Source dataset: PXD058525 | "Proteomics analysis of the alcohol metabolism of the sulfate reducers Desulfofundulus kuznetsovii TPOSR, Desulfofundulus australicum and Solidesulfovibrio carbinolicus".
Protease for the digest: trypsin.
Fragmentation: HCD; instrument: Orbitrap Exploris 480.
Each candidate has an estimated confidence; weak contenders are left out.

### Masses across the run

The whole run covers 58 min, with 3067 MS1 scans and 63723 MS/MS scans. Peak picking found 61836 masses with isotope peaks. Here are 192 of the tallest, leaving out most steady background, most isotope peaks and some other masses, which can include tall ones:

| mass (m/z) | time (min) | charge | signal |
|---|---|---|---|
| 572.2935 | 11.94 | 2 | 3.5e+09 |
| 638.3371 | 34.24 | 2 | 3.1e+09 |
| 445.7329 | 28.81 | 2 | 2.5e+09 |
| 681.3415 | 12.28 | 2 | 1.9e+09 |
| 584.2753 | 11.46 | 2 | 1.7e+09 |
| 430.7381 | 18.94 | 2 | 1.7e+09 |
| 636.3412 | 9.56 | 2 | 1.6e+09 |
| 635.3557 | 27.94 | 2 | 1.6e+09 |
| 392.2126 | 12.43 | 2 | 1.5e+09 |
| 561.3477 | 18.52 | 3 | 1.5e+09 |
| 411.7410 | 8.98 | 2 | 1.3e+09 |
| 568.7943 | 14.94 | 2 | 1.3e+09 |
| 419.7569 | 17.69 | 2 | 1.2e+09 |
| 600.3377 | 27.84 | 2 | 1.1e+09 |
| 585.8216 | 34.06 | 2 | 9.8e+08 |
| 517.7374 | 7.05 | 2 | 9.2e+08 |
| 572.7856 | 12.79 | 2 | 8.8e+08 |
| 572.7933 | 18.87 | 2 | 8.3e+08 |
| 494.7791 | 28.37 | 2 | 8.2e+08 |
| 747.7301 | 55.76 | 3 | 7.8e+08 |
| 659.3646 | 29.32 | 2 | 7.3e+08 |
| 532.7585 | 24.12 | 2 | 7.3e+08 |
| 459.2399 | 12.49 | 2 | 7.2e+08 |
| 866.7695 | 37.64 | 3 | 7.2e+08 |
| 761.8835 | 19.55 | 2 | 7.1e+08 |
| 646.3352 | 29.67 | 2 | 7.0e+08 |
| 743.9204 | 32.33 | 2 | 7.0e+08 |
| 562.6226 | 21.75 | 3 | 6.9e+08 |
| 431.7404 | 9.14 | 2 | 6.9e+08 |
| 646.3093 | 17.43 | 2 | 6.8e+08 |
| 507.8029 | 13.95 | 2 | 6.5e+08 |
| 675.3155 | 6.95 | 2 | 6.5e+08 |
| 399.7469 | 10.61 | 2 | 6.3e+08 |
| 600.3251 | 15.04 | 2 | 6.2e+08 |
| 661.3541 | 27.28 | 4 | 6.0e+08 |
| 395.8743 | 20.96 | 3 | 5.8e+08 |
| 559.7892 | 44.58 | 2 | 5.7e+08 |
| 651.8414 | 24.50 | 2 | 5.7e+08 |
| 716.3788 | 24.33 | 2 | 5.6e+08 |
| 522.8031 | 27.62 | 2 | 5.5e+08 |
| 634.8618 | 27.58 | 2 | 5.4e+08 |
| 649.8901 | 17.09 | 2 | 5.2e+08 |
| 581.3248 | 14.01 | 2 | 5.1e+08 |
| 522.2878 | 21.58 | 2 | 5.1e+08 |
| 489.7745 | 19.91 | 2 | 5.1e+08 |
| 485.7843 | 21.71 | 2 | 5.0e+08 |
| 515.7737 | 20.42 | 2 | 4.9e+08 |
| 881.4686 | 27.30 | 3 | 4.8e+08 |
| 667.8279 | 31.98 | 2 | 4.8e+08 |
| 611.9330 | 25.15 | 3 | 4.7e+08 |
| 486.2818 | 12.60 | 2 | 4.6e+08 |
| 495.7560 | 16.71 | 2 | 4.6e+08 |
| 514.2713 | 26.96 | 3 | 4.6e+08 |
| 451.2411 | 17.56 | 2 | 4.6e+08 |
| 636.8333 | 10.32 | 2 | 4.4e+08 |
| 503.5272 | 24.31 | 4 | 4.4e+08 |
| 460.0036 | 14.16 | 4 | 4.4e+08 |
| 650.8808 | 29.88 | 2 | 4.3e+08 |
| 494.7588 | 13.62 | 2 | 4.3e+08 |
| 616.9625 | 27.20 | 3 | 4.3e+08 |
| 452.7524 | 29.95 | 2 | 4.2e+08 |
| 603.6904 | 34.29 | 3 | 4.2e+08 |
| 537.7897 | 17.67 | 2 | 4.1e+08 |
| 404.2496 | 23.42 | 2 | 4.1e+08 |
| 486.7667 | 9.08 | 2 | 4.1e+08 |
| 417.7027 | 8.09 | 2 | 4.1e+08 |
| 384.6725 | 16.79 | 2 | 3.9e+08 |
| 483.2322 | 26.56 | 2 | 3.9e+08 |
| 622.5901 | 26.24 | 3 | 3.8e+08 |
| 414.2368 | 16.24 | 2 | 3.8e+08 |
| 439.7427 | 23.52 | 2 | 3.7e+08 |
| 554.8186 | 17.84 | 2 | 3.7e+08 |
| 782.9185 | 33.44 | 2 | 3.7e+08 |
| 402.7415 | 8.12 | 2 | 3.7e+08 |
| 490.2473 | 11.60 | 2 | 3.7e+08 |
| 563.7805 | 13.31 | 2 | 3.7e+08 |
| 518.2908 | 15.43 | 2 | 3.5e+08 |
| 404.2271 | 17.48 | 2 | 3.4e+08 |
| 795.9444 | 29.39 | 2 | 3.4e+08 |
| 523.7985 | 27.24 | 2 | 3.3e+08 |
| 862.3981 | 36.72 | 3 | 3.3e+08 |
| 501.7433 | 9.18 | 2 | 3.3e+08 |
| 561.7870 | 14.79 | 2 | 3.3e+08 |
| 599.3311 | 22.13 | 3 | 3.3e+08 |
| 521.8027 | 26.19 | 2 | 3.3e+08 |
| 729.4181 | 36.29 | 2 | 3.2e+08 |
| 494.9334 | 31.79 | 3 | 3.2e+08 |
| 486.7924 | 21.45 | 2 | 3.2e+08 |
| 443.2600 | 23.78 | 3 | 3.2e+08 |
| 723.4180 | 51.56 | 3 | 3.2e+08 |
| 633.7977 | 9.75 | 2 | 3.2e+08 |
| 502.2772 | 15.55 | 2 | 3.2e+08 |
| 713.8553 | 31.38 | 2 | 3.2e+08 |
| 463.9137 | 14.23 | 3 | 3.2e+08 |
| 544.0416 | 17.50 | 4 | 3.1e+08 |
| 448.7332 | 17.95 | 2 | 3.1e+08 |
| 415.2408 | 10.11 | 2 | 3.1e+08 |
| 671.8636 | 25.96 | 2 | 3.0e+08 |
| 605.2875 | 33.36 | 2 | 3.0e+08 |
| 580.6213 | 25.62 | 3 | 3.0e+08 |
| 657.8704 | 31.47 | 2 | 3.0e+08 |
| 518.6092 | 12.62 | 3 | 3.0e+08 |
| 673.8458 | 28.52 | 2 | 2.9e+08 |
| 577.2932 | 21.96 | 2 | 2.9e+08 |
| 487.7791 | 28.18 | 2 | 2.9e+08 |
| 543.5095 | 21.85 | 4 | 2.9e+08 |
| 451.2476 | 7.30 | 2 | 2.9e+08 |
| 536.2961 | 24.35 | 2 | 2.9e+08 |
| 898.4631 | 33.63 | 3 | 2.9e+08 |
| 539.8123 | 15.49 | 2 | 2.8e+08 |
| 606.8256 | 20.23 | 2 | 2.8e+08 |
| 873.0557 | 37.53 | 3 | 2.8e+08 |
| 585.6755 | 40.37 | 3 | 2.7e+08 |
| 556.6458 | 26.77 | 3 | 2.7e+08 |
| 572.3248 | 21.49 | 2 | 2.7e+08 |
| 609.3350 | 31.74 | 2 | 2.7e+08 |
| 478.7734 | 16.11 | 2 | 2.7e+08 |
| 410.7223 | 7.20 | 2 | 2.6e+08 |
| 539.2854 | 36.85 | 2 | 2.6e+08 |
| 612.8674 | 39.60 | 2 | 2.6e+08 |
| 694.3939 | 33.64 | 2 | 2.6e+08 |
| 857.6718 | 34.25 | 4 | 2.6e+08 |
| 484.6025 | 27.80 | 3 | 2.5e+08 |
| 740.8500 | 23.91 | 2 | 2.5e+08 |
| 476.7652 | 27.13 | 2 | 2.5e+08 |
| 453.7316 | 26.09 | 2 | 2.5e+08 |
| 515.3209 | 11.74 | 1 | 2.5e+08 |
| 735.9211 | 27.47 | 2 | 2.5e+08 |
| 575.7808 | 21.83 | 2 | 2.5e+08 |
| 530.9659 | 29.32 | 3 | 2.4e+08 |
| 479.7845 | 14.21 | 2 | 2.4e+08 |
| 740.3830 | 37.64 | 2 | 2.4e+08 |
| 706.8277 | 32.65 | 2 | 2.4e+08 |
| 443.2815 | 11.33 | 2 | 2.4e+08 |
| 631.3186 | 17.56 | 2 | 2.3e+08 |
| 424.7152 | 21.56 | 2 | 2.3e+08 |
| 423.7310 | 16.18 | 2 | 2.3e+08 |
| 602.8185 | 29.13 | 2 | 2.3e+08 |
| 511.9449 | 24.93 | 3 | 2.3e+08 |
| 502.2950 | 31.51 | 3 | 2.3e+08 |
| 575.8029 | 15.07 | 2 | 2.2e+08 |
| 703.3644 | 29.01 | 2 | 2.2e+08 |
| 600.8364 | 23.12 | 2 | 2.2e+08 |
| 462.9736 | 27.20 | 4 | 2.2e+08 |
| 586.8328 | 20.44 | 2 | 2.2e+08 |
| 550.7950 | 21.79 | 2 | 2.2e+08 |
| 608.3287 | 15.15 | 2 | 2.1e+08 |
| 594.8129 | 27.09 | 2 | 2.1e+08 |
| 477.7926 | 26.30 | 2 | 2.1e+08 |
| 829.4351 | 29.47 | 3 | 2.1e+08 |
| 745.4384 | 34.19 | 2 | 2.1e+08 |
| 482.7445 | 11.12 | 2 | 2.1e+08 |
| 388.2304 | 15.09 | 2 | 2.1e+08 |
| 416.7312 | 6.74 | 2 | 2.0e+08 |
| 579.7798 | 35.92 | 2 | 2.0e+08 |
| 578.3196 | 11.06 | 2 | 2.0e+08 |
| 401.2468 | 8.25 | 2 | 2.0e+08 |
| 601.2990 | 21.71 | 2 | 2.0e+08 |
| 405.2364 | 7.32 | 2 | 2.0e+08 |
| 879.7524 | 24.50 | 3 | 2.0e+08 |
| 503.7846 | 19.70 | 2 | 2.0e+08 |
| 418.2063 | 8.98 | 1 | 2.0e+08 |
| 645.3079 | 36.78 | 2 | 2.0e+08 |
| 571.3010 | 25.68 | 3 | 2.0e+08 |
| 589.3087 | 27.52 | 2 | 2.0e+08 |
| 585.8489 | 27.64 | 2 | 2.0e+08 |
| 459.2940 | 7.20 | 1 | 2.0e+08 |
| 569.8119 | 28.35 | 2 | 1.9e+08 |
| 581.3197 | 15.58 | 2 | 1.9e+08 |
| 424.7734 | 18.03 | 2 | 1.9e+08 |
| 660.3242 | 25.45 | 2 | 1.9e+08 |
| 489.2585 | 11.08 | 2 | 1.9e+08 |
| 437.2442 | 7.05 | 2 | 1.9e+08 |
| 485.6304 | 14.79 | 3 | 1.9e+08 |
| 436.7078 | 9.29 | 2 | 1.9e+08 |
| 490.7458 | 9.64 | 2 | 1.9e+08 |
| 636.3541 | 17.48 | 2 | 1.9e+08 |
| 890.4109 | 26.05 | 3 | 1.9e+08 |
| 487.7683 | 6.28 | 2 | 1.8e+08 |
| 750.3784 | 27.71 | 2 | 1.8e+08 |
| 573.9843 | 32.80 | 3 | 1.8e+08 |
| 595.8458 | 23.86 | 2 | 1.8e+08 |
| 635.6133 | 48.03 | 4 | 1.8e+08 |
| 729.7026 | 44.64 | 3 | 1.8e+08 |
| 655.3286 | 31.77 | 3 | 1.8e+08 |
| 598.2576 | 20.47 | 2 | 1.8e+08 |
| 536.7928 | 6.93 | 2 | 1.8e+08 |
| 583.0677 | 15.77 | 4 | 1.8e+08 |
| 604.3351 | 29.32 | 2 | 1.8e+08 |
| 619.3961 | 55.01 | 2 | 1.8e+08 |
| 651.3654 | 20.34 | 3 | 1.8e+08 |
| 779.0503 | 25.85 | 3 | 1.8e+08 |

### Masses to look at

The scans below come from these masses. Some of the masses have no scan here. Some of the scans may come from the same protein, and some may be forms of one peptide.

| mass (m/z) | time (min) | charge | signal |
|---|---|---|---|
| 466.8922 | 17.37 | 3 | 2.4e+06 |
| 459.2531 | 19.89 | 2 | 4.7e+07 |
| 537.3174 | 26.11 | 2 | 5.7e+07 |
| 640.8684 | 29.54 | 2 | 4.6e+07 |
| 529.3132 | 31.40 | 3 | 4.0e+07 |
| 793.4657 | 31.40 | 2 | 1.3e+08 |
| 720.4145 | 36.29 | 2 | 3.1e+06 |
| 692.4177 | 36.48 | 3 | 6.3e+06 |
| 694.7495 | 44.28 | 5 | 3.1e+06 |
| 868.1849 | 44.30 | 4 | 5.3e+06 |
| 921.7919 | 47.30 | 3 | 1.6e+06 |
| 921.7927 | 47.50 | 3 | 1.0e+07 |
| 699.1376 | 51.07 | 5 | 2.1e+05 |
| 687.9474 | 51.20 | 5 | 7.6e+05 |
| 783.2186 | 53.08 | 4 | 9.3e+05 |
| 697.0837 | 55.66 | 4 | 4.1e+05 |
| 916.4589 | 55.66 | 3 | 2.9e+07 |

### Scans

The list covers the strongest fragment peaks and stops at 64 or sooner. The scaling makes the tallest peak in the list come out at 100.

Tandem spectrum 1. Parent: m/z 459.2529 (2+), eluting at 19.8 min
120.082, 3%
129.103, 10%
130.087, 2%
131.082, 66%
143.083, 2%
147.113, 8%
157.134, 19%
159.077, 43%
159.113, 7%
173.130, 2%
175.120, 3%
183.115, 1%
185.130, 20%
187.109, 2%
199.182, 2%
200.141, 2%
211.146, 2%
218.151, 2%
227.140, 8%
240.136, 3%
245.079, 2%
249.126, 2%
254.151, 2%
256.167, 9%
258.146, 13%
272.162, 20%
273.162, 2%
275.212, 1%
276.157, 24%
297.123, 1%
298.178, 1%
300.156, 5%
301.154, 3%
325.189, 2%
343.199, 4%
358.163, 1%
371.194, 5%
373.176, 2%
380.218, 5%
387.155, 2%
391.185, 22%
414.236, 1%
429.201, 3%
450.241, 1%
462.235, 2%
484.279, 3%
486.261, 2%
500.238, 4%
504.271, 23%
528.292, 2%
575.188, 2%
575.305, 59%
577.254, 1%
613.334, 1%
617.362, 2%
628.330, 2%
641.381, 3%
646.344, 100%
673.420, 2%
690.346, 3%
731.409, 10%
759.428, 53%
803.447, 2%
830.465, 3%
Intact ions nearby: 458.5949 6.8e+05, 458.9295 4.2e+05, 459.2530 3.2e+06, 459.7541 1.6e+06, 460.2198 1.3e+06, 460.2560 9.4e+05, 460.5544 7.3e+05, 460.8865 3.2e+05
Proposed sequence: SALAALDEK (firm, 99%)
Identified fragments: y1-H2O 129.103, y1-NH3 130.087, a2 131.082, int. AA 143.083, y1 147.113, int. AL-CO 157.134, b2 159.077, int. AL 185.130, int. DE 245.079, b3-H2O 254.151, int. ALA 256.167, y2-H2O 258.146, b3 272.162, y2 276.157, int. ALD 300.156, b4-H2O 325.189, b4 343.199, int. LDE 358.163, int. AALD 371.194, y3-H2O 373.176, y7++ 380.218, y3 391.185, b5 414.236, int. ALDE 429.201, y4-H2O 486.261, y4 504.271, y5 575.305, y6-H2O 628.330, y6 646.344, y7 759.428, y8 830.465

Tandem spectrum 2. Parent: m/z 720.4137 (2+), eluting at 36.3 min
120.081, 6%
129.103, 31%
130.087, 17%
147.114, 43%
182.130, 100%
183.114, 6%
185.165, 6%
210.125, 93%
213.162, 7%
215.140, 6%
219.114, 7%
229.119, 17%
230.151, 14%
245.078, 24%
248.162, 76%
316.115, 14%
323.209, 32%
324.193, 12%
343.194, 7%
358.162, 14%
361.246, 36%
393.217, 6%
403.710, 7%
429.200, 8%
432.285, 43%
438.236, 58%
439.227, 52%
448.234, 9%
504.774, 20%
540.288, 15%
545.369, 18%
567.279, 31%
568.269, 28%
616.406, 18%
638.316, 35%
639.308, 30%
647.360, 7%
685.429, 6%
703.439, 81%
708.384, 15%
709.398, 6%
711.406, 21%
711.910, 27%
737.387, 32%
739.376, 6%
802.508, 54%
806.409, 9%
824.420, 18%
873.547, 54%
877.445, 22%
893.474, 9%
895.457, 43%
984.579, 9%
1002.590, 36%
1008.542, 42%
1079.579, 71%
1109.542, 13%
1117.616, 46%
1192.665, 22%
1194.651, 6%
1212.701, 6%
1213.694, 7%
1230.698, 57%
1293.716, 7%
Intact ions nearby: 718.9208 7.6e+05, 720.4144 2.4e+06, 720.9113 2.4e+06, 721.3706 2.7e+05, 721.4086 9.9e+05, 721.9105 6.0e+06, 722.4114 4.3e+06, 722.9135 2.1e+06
Proposed sequence: no peptide assigned

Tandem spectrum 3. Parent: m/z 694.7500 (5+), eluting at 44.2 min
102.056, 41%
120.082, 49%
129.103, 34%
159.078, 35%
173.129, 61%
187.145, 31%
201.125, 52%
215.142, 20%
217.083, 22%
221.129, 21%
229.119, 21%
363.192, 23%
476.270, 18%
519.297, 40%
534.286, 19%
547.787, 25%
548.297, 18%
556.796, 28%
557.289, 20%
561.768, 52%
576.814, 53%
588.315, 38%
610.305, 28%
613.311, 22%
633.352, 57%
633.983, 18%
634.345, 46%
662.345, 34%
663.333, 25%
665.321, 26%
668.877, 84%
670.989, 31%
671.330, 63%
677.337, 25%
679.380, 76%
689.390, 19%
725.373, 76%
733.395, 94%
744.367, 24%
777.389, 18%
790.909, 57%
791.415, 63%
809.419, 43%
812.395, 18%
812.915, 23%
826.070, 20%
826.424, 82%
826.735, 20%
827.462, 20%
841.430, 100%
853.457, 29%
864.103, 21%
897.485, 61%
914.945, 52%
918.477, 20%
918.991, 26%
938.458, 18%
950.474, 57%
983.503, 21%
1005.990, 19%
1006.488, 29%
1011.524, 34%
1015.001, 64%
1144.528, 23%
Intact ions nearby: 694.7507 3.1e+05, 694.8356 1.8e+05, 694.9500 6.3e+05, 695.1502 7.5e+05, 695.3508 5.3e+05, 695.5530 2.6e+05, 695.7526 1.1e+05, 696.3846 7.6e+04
Proposed sequence: TIVHDLFANTETVEAM[Oxidation]TDEALDALKHGEVQR (firm, 99%)
Identified fragments: Imm-E 102.056, Imm-F 120.082, int. TV-CO 173.129, a2 187.145, int. TV 201.125, b2 215.142, int. TD 217.083, int. DL 229.119, y6++ 363.192, y9++ 519.297, b10-H2O++ 547.787, b10++ 556.796, y10++ 576.814, y5 588.315, y16+++ 610.305, y11++ 633.352, y17+++ 633.983, b12-NH3++ 663.333, y12++ 668.877, b6 679.380, y6 725.373, y13++ 733.395, b14-NH3++ 777.389, y14++ 790.909, y14++ iso1 791.415, b15-H2O++ 812.395, b15-NH3++ 812.915, y15++ 841.430, y7 853.457, b8 897.485, y16++ 914.945, y17-CH4SO++ 918.477, y17++ 950.474, y18-H2O++ 1005.990, y18-NH3++ 1006.488, b9 1011.524, y18++ 1015.001
Probable second peptide in the scan: DEDGYFWIMGR/2 at m/z 694.80, with y4 476.270, y5 662.345, y6 809.419, y9 1144.528

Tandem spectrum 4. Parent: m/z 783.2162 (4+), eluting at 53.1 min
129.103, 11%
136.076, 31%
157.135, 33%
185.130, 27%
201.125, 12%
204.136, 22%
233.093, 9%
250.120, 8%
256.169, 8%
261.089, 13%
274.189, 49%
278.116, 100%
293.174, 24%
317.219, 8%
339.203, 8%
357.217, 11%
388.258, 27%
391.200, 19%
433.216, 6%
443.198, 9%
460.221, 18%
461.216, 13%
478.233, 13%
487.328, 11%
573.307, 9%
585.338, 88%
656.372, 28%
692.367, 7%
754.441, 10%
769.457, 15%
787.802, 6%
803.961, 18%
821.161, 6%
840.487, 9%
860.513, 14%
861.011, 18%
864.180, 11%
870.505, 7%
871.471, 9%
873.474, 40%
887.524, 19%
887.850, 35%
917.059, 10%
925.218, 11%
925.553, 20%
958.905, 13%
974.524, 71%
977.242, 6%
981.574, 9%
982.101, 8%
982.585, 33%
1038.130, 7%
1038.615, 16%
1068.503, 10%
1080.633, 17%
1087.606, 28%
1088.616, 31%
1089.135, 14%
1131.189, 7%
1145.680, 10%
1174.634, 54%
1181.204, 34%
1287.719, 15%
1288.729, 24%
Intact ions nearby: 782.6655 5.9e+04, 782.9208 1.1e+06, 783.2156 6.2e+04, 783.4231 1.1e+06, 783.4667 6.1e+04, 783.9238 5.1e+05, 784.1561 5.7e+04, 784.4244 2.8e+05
Proposed sequence: ALATLAEVTGKLELIVAREPTLALAPVDVR (firm, 99%)
Identified fragments: a2 157.135, b2 185.130, int. VT 201.125, b3 256.169, y2 274.189, y5++ 293.174, b4-H2O 339.203, b4 357.217, y5 585.338, y6 656.372, y14++ 754.441, b8 769.457, b23+++ 787.802, y15++ 803.961, y8 840.487, y16++ 860.513, y16++ iso1 861.011, b9 870.505, y25+++ 887.524, y17++ 917.059, y26+++ 925.218, b18++ 925.553, y27+++ 958.905, y18++ 981.574, y28+++ 982.585, y19++ 1038.130, b20++ 1038.615, b21-NH3++ 1080.633, b21++ 1089.135, b22++ 1145.680, b23++ 1181.204
Probable second peptide in the scan: YNLSLTGDDVVALGK/2 at m/z 782.92, with y2 204.136, b2 278.116, y3 317.219, y4 388.258, b3 391.200, b4 478.233, y5 487.328, b6 692.367, y9 873.474, y10 974.524, y11 1087.606, y12 1174.634, y13 1287.719

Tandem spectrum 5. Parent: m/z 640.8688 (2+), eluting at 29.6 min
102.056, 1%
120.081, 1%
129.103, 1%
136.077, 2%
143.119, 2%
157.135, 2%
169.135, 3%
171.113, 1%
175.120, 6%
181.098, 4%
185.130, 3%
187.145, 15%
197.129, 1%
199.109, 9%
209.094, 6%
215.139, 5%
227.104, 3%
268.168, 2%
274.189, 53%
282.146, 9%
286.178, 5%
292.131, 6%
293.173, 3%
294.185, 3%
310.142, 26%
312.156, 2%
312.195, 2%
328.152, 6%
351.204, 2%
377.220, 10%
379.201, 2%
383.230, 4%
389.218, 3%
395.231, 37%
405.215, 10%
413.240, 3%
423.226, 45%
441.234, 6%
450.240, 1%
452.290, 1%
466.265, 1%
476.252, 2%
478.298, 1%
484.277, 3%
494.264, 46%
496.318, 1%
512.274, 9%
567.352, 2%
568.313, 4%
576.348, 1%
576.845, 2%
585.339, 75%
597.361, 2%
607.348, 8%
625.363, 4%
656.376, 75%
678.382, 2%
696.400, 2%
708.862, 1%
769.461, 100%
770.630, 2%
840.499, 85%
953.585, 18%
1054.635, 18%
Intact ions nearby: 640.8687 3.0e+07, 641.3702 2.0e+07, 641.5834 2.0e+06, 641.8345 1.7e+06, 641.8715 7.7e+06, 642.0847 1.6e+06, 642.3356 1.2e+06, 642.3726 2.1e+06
Against scan 4, the neutral mass is about 1849.11 Da lighter. Shared peaks include scan 4's y2, y5, y6 and y8.
Proposed sequence: EPTLALAPVDVR (firm, 99%)
Identified fragments: a1 102.056, int. LA-CO 157.135, int. PV-CO 169.135, y1 175.120, int. LA 185.130, int. TL-CO 187.145, int. PV 197.129, a2 199.109, b2-H2O 209.094, int. TL 215.139, b2 227.104, int. APV 268.168, y2 274.189, int. TLA 286.178, int. PTL-H2O 294.185, b3-H2O 310.142, int. PVD 312.156, int. PTL 312.195, b3 328.152, int. PTLA 383.230, y3 389.218, a4 413.240, b4-H2O 423.226, b4 441.234, a5 484.277, b5-H2O 494.264, int. PTLAL 496.318, b5 512.274, int. PTLALA 567.352, y5-NH3 568.313, y11++ 576.348, y11++ iso1 576.845, y5 585.339, a6 597.361, b6-H2O 607.348, b6 625.363, y6 656.376, b7-H2O 678.382, b7 696.400, y7 769.461, y8 840.499, y9 953.585, y10 1054.635

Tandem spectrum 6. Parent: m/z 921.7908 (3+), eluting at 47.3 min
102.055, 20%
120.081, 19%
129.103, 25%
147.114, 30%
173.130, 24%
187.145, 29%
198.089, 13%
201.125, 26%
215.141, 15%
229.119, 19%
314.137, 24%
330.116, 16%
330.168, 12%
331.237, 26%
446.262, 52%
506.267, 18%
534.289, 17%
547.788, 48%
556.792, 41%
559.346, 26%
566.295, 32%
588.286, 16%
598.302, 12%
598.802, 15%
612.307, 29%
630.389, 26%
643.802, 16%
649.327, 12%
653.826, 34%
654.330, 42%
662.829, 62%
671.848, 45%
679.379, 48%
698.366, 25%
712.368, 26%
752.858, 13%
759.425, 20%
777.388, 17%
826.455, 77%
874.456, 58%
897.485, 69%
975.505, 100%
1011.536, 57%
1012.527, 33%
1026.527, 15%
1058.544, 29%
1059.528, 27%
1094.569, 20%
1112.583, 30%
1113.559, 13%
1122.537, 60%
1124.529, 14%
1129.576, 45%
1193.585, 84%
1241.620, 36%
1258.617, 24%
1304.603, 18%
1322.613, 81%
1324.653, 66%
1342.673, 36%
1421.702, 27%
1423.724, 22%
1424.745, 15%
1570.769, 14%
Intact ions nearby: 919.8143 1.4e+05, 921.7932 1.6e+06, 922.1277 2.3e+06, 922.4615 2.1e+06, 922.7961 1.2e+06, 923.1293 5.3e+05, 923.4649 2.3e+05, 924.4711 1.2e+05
Against scan 3, this peptide measures about 706.36 Da lighter. Recurring here: that scan's b2, b6, b8, b9 and b10++.
Proposed sequence: TIVHDLFANTETVEAM[Oxidation]TDEALDALK (firm, 99%)
Identified fragments: Imm-E 102.055, Imm-F 120.081, y1-H2O 129.103, y1 147.114, int. TV-CO 173.130, a2 187.145, int. TV 201.125, b2 215.141, int. DL 229.119, int. ETV 330.168, y3 331.237, y4 446.262, b9++ 506.267, b10-H2O++ 547.788, b10++ 556.792, y5 559.346, b5 566.295, y11-H2O++ 588.286, b11-H2O++ 612.307, y6 630.389, b12-H2O++ 662.829, b12++ 671.848, b6 679.379, b13-H2O++ 712.368, y14-H2O++ 752.858, y7 759.425, b14-NH3++ 777.388, b7 826.455, y8 874.456, b8 897.485, y9 975.505, b9 1011.536, y10-CH4SO 1058.544, b10-H2O 1094.569, b10 1112.583, y10 1122.537, y11-CH4SO 1129.576, y11 1193.585, b11 1241.620, y12-CH4SO 1258.617, y12-H2O 1304.603, y12 1322.613, b12-H2O 1324.653, b12 1342.673, y13 1421.702, b13-H2O 1423.724, b14 1570.769

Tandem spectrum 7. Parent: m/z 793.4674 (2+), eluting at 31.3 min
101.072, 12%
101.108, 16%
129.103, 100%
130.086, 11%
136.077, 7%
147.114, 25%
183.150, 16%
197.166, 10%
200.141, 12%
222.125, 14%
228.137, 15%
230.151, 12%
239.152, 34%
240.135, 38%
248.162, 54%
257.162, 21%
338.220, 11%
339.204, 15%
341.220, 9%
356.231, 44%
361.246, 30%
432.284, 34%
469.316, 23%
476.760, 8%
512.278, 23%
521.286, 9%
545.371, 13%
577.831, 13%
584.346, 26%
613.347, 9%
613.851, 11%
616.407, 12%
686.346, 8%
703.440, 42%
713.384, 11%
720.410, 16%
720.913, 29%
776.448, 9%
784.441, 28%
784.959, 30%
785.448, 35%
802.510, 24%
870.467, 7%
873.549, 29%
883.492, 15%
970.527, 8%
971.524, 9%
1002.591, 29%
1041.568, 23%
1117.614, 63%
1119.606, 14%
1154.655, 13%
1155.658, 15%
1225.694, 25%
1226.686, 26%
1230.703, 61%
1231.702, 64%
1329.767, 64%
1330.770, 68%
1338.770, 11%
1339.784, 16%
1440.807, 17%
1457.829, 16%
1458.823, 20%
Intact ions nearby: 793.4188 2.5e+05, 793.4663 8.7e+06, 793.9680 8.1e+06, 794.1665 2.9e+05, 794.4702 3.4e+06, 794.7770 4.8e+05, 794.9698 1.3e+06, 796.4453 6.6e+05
Proposed sequence: KQVLDEAVSALALTK (firm, 99%)
Identified fragments: Imm-Q 101.072, a1 101.108, y1-H2O 129.103, y1-NH3 130.086, y1 147.114, int. QV-CO 200.141, int. QV 228.137, y2-H2O 230.151, b2-H2O 239.152, b2-NH3 240.135, y2 248.162, b2 257.162, b3-H2O 338.220, b3-NH3 339.204, int. QVL 341.220, b3 356.231, y3 361.246, y4 432.284, b4 469.316, b9-H2O++ 476.760, b10-H2O++ 512.278, b10++ 521.286, y5 545.371, b11++ 577.831, b5 584.346, b12++ 613.347, b12++ iso1 613.851, y6 616.407, y7 703.440, b6 713.384, b14++ 720.410, y14-NH3++ 720.913, parent-NH3++ 784.959, y8 802.510, y9 873.549, b8 883.492, b9 970.527, b9 iso1 971.524, y10 1002.591, b10 1041.568, y11 1117.614, b11 1154.655, b11 iso1 1155.658, b12 1225.694, y12 1230.703, y12 iso1 1231.702, y13 1329.767, y13 iso1 1330.770, b13 1338.770, b13 iso1 1339.784, y14-NH3 1440.807, y14 1457.829, y14 iso1 1458.823

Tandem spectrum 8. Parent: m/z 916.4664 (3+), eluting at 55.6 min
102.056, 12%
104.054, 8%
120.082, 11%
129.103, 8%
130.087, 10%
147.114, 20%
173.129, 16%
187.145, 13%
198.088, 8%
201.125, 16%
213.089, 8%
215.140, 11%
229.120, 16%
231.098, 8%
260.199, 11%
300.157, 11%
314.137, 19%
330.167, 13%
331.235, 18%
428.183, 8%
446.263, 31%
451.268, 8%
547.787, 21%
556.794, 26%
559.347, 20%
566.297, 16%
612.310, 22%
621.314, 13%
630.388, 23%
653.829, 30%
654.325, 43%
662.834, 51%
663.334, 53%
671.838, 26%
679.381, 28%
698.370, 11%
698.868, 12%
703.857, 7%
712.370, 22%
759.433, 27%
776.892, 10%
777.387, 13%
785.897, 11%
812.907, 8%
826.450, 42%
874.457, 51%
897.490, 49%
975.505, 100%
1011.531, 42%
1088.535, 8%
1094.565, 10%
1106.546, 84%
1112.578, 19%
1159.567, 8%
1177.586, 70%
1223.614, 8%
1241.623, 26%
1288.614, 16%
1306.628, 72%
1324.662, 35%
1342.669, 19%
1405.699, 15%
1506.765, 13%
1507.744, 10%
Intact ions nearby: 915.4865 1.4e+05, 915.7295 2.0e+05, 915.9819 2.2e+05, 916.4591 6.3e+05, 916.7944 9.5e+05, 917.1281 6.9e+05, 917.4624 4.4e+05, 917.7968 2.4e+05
Against scan 6, the neutral mass is about 15.97 Da lighter. Shared peaks include scan 6's y1, y3, y4, y5, y6, y7, y8 and y9. Moved by the same mass: that scan's y10 to 1106.546, y12 to 1306.628, y13 to 1405.699.
Proposed sequence: TIVHDLFANTETVEAMTDEALDALK (good, 90%)
Identified fragments: Imm-E 102.056, Imm-M 104.054, Imm-F 120.082, y1-H2O 129.103, y1-NH3 130.087, y1 147.114, int. TV-CO 173.129, a2 187.145, int. TV 201.125, int. TE-H2O 213.089, b2 215.140, int. DL 229.120, int. TE 231.098, y2 260.199, int. VEA 300.157, int. ETV 330.167, y3 331.235, y4 446.263, b4 451.268, b10-H2O++ 547.787, b10++ 556.794, y5 559.347, b5 566.297, b11-H2O++ 612.310, b11++ 621.314, y6 630.388, b12-H2O++ 662.834, b12-H2O++ iso1 663.334, b12++ 671.838, b6 679.381, b13-H2O++ 712.370, y7 759.433, b14-H2O++ 776.892, b14-NH3++ 777.387, b14++ 785.897, b15-NH3++ 812.907, b7 826.450, y8 874.457, b8 897.490, y9 975.505, b9 1011.531, y10-H2O 1088.535, b10-H2O 1094.565, y10 1106.546, b10 1112.578, y11-H2O 1159.567, y11 1177.586, b11-H2O 1223.614, b11 1241.623, y12-H2O 1288.614, y12 1306.628, b12-H2O 1324.662, b12 1342.669, y13 1405.699

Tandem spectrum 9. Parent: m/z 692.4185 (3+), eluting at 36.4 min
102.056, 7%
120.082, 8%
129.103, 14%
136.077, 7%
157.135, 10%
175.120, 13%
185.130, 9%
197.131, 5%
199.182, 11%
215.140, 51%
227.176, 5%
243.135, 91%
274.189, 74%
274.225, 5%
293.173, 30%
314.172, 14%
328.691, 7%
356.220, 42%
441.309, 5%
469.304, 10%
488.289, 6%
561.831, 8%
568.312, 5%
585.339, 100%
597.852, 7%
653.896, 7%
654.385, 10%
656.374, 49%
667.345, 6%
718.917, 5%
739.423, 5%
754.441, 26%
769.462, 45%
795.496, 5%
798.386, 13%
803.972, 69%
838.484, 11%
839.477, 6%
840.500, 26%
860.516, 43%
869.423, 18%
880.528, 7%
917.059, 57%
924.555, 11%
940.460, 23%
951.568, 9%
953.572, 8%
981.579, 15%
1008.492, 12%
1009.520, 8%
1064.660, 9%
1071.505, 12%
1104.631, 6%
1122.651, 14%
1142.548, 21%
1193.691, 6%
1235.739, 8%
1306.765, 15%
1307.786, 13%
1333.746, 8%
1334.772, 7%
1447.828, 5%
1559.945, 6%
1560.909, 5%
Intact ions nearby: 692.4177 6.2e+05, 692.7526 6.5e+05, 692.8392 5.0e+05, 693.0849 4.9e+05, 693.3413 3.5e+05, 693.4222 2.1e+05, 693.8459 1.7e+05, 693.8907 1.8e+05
Against scan 5, the neutral mass is about 794.51 Da heavier. Recurring here: that scan's y1, y2, y5, y6, y7, y8 and y9. Moved by the same mass: scan 5's b3 to 1122.651 (b10 here), b4 to 1235.739 (b11 here), b5 to 1306.765 (b12 here).
Proposed sequence: LELIVAREPTLALAPVDVR (firm, 99%)
Identified fragments: Imm-E 102.056, int. LA-CO 157.135, y1 175.120, int. LA 185.130, int. PV 197.131, int. LI-CO 199.182, a2 215.140, int. LI 227.176, b2 243.135, y2 274.189, y5++ 293.173, y6++ 328.691, b3 356.220, a4 441.309, b4 469.304, y4 488.289, b10++ 561.831, y5-NH3 568.312, y5 585.339, b12++ 653.896, y6 656.374, y13++ 718.917, y14++ 754.441, y7 769.462, y15++ 803.972, y8 840.500, y16++ 860.516, y17++ 917.059, b8 924.555, y9 953.572, y18++ 981.579, b10-H2O 1104.631, b10 1122.651, b11 1235.739, b12 1306.765
Probable second peptide in the scan: LEAMAAMDYLTR/2 at m/z 692.84, with b3 314.172, y5 667.345, y6 798.386, y7 869.423, y8 940.460, y9 1071.505

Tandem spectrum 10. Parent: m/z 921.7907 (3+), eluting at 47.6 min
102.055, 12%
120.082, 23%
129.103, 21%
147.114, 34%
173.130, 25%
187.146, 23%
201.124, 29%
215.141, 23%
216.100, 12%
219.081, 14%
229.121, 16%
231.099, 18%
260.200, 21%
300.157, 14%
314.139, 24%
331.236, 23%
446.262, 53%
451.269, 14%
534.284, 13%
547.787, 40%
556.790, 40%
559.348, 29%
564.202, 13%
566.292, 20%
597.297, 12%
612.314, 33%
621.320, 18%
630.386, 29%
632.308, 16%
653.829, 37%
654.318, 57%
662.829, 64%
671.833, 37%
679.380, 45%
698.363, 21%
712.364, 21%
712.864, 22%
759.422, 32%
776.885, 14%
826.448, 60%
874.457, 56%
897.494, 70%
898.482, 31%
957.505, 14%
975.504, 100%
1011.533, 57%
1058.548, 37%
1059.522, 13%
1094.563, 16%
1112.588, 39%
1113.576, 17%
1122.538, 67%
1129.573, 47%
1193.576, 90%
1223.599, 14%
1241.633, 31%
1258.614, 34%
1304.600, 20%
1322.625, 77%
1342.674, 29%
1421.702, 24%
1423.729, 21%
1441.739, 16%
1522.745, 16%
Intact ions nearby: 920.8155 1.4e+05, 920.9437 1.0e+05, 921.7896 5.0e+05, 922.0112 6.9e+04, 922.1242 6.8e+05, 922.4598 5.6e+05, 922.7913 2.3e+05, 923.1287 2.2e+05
Same precursor as scan 6 and at about the same time. Shared peaks include scan 6's y6, y7, y8, y9, y10, y11, y12 and y13.
Proposed sequence: TIVHDLFANTETVEAM[Oxidation]TDEALDALK (firm, 99%)
Identified fragments: Imm-E 102.055, Imm-F 120.082, y1-H2O 129.103, y1 147.114, int. TV-CO 173.130, a2 187.146, int. TV 201.124, b2 215.141, int. NT 216.100, int. AM[Oxidation] 219.081, int. DL 229.121, int. TE 231.099, y2 260.200, int. VEA 300.157, y3 331.236, y4 446.262, b4 451.269, b10-H2O++ 547.787, b10++ 556.790, y5 559.348, b5 566.292, y11++ 597.297, b11-H2O++ 612.314, b11++ 621.320, y6 630.386, b12-H2O++ 662.829, b12++ 671.833, b6 679.380, b13-H2O++ 712.364, b13-NH3++ 712.864, y7 759.422, b14-H2O++ 776.885, b7 826.448, y8 874.457, b8 897.494, y9-H2O 957.505, y9 975.504, b9 1011.533, y10-CH4SO 1058.548, b10-H2O 1094.563, b10 1112.588, y10 1122.538, y11 1193.576, b11-H2O 1223.599, b11 1241.633, y12-H2O 1304.600, y12 1322.625, b12 1342.674, y13 1421.702, b13-H2O 1423.729, b13 1441.739, y14 1522.745

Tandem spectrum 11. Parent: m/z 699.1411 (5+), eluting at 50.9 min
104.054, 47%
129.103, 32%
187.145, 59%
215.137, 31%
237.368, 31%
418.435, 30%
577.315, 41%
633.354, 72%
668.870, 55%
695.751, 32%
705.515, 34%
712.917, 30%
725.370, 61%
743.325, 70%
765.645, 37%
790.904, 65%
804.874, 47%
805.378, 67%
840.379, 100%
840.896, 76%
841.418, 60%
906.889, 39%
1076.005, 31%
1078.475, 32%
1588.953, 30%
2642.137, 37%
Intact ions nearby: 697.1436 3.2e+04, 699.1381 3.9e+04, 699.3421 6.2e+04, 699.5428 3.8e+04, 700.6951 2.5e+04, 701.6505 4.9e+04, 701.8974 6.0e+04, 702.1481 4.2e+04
Proposed sequence: TIVHDLFANTETVEAMTDEALDALKHGEVQR with a potassium ion in place of a proton (+37.956 Da); the site is not settled (tentative, 40%)
Identified fragments: Imm-M 104.054, a2 187.145, b2 215.137, y11++ 633.354, y12++ 668.870, y6 725.370, y14++ 790.904, b14++ 804.874, b14++ iso1 805.378, b15++ 840.379, y15++ 841.418, b19++ 1078.475

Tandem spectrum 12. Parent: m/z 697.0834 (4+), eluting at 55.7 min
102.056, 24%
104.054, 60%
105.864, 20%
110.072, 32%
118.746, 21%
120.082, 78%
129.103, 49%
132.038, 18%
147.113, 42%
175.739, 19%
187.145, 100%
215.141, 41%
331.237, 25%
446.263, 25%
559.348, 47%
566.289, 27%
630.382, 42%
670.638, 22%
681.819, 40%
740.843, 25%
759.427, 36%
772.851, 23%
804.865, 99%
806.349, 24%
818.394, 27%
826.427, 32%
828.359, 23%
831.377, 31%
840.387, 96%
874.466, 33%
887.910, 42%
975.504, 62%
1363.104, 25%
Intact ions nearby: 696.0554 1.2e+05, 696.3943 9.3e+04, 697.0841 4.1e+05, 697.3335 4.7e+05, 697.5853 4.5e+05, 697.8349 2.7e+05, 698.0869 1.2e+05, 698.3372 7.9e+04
Against scan 8, the neutral mass is about 37.93 Da heavier. The peaks in common include that scan's y1, y3, y4, y5, y6, y7, y8 and y9. Moved by the same mass, divided by the ion's charge: that scan's b14++ to 804.865.
Proposed sequence: TIVHDLFANTETVEAMTDEALDALK, carrying a potassium ion in place of a proton (+37.956 Da) at an undetermined site (good, 90%)
Identified fragments: Imm-E 102.056, Imm-M 104.054, Imm-H 110.072, Imm-F 120.082, y1-H2O 129.103, y1 147.113, a2 187.145, b2 215.141, y3 331.237, y4 446.263, y5 559.348, b5 566.289, y6 630.382, y7 759.427, y14++ 772.851, b14++ 804.865, y15-H2O++ 828.359, b15-H2O++ 831.377, b15++ 840.387, y8 874.466, y16++ 887.910, y9 975.504

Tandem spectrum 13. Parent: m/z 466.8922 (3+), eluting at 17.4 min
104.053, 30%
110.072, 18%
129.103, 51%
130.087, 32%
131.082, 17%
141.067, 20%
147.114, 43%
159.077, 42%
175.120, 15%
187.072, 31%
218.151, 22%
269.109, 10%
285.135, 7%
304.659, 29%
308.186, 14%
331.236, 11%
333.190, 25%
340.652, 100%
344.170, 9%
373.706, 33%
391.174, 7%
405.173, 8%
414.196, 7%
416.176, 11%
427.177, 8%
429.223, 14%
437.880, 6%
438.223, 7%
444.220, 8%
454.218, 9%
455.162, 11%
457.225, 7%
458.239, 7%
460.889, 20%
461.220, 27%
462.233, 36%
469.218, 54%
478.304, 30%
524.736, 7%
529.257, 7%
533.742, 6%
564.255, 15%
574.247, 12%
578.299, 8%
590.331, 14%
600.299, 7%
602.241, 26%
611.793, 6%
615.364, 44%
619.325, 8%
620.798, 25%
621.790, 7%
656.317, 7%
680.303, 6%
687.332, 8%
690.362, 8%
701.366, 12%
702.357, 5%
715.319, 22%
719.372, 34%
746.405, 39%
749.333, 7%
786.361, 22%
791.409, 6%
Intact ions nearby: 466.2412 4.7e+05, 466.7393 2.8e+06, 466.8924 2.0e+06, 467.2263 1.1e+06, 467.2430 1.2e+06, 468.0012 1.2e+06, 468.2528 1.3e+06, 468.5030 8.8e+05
Proposed sequence: SALAALDEKESAR and a calcium ion in place of two protons (+37.947 Da), position not fixed by the fragments (good, 90%)
Identified fragments: a2 131.082, b2-H2O 141.067, b2 159.077, y1 175.120, y3 333.190, y12+++ 437.880, y4-H2O 444.220, parent-H2O+++ 460.889, parent-NH3+++ 461.220, y4 462.233, b9++ 469.218, b10-H2O++ 524.736, b10++ 533.742, y10++ 564.255, y5 590.331, y11-H2O++ 611.793, y11++ 620.798, y12++ 656.317, y6-H2O 701.366, y6 719.372

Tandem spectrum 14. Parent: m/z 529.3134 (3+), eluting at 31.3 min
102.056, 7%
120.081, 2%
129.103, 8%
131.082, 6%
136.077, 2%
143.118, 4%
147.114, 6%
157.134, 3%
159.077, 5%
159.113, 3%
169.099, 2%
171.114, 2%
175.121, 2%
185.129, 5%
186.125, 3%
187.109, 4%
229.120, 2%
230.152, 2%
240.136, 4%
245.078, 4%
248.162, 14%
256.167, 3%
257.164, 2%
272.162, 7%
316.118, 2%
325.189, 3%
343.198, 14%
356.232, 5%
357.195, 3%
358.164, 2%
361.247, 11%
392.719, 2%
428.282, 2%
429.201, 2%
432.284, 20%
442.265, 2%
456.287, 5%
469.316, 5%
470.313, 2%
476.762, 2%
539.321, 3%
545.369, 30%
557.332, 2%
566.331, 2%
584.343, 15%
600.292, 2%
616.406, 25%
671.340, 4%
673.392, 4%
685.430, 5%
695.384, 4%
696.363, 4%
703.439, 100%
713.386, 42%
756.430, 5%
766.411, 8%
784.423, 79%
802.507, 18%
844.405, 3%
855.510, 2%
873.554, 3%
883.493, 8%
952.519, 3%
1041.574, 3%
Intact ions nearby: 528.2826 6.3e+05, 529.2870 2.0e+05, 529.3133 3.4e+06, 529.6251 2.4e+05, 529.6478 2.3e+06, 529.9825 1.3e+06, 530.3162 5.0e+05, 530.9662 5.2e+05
Same neutral mass as scan 7, at another charge and at about the same time. The peaks in common include scan 7's y1, y2, y3, y4, y5, y6, y7 and y8.
Proposed sequence: KQVLDEAVSALALTK (firm, 99%)
Identified fragments: Imm-E 102.056, b2-H2O++ 120.081, y1-H2O 129.103, int. SA-CO 131.082, int. AV-CO 143.118, y1 147.114, int. AL-CO 157.134, int. SA 159.077, int. VS-CO 159.113, int. VS-H2O 169.099, int. AV 171.114, int. AL 185.129, int. VS 187.109, int. LD 229.120, y2-H2O 230.152, b2-NH3 240.136, int. DE 245.078, y2 248.162, int. ALA 256.167, b2 257.164, int. SAL 272.162, int. DEA 316.118, int. SALA 343.198, b3 356.232, b6++ 357.195, int. LDE 358.164, y3 361.247, b7++ 392.719, int. LDEA 429.201, y4 432.284, b4 469.316, b9-H2O++ 476.762, y5 545.369, b5-H2O 566.331, b5 584.343, y6 616.406, y7-H2O 685.430, b6-NH3 696.363, y7 703.439, b6 713.386, a7 756.430, b7-H2O 766.411, b7 784.423, y8 802.507, b8 883.493, b9-H2O 952.519

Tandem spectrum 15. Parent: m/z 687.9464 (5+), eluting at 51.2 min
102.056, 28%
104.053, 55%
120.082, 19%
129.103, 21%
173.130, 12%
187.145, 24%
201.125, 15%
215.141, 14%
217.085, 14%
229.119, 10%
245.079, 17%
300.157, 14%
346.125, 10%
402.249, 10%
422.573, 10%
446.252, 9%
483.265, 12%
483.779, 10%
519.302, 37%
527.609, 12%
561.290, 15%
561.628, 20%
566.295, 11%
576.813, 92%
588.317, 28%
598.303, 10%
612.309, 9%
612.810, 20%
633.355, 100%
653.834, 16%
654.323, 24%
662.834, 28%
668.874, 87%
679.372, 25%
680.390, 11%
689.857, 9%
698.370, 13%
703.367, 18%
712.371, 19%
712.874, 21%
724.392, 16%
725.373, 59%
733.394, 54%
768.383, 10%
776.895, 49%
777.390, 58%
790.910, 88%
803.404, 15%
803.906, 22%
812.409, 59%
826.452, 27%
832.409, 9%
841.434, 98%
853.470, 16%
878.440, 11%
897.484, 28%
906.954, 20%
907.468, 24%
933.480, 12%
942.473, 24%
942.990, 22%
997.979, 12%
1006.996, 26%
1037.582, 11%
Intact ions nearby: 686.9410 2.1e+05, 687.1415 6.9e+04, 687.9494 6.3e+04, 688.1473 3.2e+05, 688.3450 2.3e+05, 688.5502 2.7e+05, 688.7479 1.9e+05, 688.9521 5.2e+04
Compared with scan 3, the neutral mass is about 34.02 Da lighter. Shared peaks include scan 3's y7, y9++, y10++, y11++, y12++, y13++, y14++ and y15++.
Proposed sequence: TIVHDLFANT[Dehydrated]ETVEAMTDEALDALKHGEVQR (tentative, 55%); or TIVHDLFANTET[Dehydrated]VEAMTDEALDALKHGEVQR (speculative, 15%); or TIVHDLFANTE[Dehydrated]TVEAMTDEALDALKHGEVQR (speculative, 15%)
Localization is not certain.
Identified fragments for the first candidate: Imm-E 102.056, Imm-M 104.053, Imm-F 120.082, int. TV-CO 173.130, a2 187.145, int. TV 201.125, b2 215.141, int. TD 217.085, int. DL 229.119, int. DE 245.079, int. VEA 300.157, int. TDE 346.125, y3 402.249, y11+++ 422.573, y12+++ 446.252, y8++ 483.779, y9++ 519.302, y14+++ 527.609, y15+++ 561.290, y15+++ iso1 561.628, b5 566.295, y10++ 576.813, y5 588.317, b11++ 612.309, y11++ 633.355, b12-H2O++ 653.834, b12-NH3++ 654.323, b12++ 662.834, y12++ 668.874, b13-H2O++ 703.367, b13++ 712.371, b13++ iso1 712.874, y13-H2O++ 724.392, y6 725.373, y13++ 733.394, b14-NH3++ 768.383, b14++ 776.895, b14++ iso1 777.390, y14++ 790.910, b15-H2O++ 803.404, b15-H2O++ iso1 803.906, b15++ 812.409, b7 826.452, y15++ 841.434, y7 853.470, b8 897.484, y16++ 906.954, y17++ 942.473, y18++ 1006.996, y9 1037.582

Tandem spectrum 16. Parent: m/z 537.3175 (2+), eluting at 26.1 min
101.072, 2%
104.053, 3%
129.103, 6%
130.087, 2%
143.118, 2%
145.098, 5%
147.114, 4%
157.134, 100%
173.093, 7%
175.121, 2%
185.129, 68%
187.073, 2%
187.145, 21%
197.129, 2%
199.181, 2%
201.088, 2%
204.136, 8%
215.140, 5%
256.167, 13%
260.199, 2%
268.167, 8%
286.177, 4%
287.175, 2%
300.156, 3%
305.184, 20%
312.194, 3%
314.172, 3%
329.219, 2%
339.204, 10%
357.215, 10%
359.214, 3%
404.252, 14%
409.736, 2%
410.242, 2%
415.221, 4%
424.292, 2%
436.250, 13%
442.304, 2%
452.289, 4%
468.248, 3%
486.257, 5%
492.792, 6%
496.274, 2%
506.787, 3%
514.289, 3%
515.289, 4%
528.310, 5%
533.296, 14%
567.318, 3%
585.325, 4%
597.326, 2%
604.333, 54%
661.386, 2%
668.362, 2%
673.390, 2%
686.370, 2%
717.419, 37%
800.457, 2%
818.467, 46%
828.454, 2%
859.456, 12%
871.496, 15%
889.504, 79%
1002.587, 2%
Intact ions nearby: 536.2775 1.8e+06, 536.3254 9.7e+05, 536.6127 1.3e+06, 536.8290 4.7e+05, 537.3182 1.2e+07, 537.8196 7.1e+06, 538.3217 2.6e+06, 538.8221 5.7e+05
Against scan 4, the neutral mass is about 2056.22 Da lighter. Shared peaks include scan 4's b2, b3 and b4.
Proposed sequence: ALATLAEVTGK (firm, 99%)
Identified fragments: y1-H2O 129.103, y1-NH3 130.087, int. AT-CO 145.098, y1 147.114, a2 157.134, int. AT 173.093, b2 185.129, int. TL-CO 187.145, int. TL-H2O 197.129, int. AE 201.088, y2 204.136, int. TL 215.140, b3 256.167, int. LAT-H2O 268.167, int. LAT 286.177, y3-H2O 287.175, int. AEV 300.156, y3 305.184, int. LAE 314.172, a4 329.219, b4-H2O 339.204, b4 357.215, y7++ 359.214, y4 404.252, y8++ 409.736, int. TLAE 415.221, y9-H2O++ 436.250, b5-H2O 452.289, y10-H2O++ 492.792, y5-H2O 515.289, parent-H2O++ 528.310, y5 533.296, y6 604.333, y7 717.419, y8-H2O 800.457, y8 818.467, y9-H2O 871.496, y9 889.504, y10 1002.587

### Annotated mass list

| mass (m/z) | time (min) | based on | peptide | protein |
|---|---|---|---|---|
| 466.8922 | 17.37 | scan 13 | SALAALDEKESAR and a calcium ion in place of two protons (+37.947 Da), position not fixed by the fragments | YfdX protein (A0A4P6HNT1) |
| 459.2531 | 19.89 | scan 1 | SALAALDEK | YfdX protein (A0A4P6HNT1) |
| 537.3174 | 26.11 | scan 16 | ALATLAEVTGK | YfdX protein (A0A4P6HNT1) |
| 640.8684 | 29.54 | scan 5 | EPTLALAPVDVR | YfdX protein (A0A4P6HNT1) |
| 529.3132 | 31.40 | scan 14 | KQVLDEAVSALALTK | YfdX protein (A0A4P6HNT1) |
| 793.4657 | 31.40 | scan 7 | KQVLDEAVSALALTK | YfdX protein (A0A4P6HNT1) |
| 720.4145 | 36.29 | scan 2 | unlabelled | - |
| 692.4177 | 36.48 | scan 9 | LELIVAREPTLALAPVDVR | YfdX protein (A0A4P6HNT1) |
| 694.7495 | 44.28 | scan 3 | TIVHDLFANTETVEAM[Oxidation]TDEALDALKHGEVQR | YfdX protein (A0A4P6HNT1) |
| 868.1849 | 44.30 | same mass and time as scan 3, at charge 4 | TIVHDLFANTETVEAM[Oxidation]TDEALDALKHGEVQR | YfdX protein (A0A4P6HNT1) |
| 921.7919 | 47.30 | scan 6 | TIVHDLFANTETVEAM[Oxidation]TDEALDALK | YfdX protein (A0A4P6HNT1) |
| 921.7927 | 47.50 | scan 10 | TIVHDLFANTETVEAM[Oxidation]TDEALDALK | YfdX protein (A0A4P6HNT1) |
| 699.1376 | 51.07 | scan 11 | TIVHDLFANTETVEAMTDEALDALKHGEVQR, carrying a potassium ion in place of a proton (+37.956 Da) at an undetermined site (only a guess) | YfdX protein (A0A4P6HNT1), if the peptide is right |
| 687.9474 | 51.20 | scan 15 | TIVHDLFANT[Dehydrated]ETVEAMTDEALDALKHGEVQR (site uncertain) | YfdX protein (A0A4P6HNT1) |
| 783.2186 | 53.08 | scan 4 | ALATLAEVTGKLELIVAREPTLALAPVDVR | YfdX protein (A0A4P6HNT1) |
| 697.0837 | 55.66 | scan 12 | TIVHDLFANTETVEAMTDEALDALK and a potassium ion in place of a proton (+37.956 Da), position not fixed by the fragments | YfdX protein (A0A4P6HNT1) |
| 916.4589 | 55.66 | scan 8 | TIVHDLFANTETVEAMTDEALDALK | YfdX protein (A0A4P6HNT1) |

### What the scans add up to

- Scans 1, 3, 4, 5, 6, 7, 8, 9, 10, 12, 13, 14, 15 and 16: 9 peptides of YfdX protein (C3Y92_06060, A0A4P6HNT1, Solidesulfovibrio carbinolicus). These scans cover residues 55-143 of its 295 residues. Scan 11 may belong here too.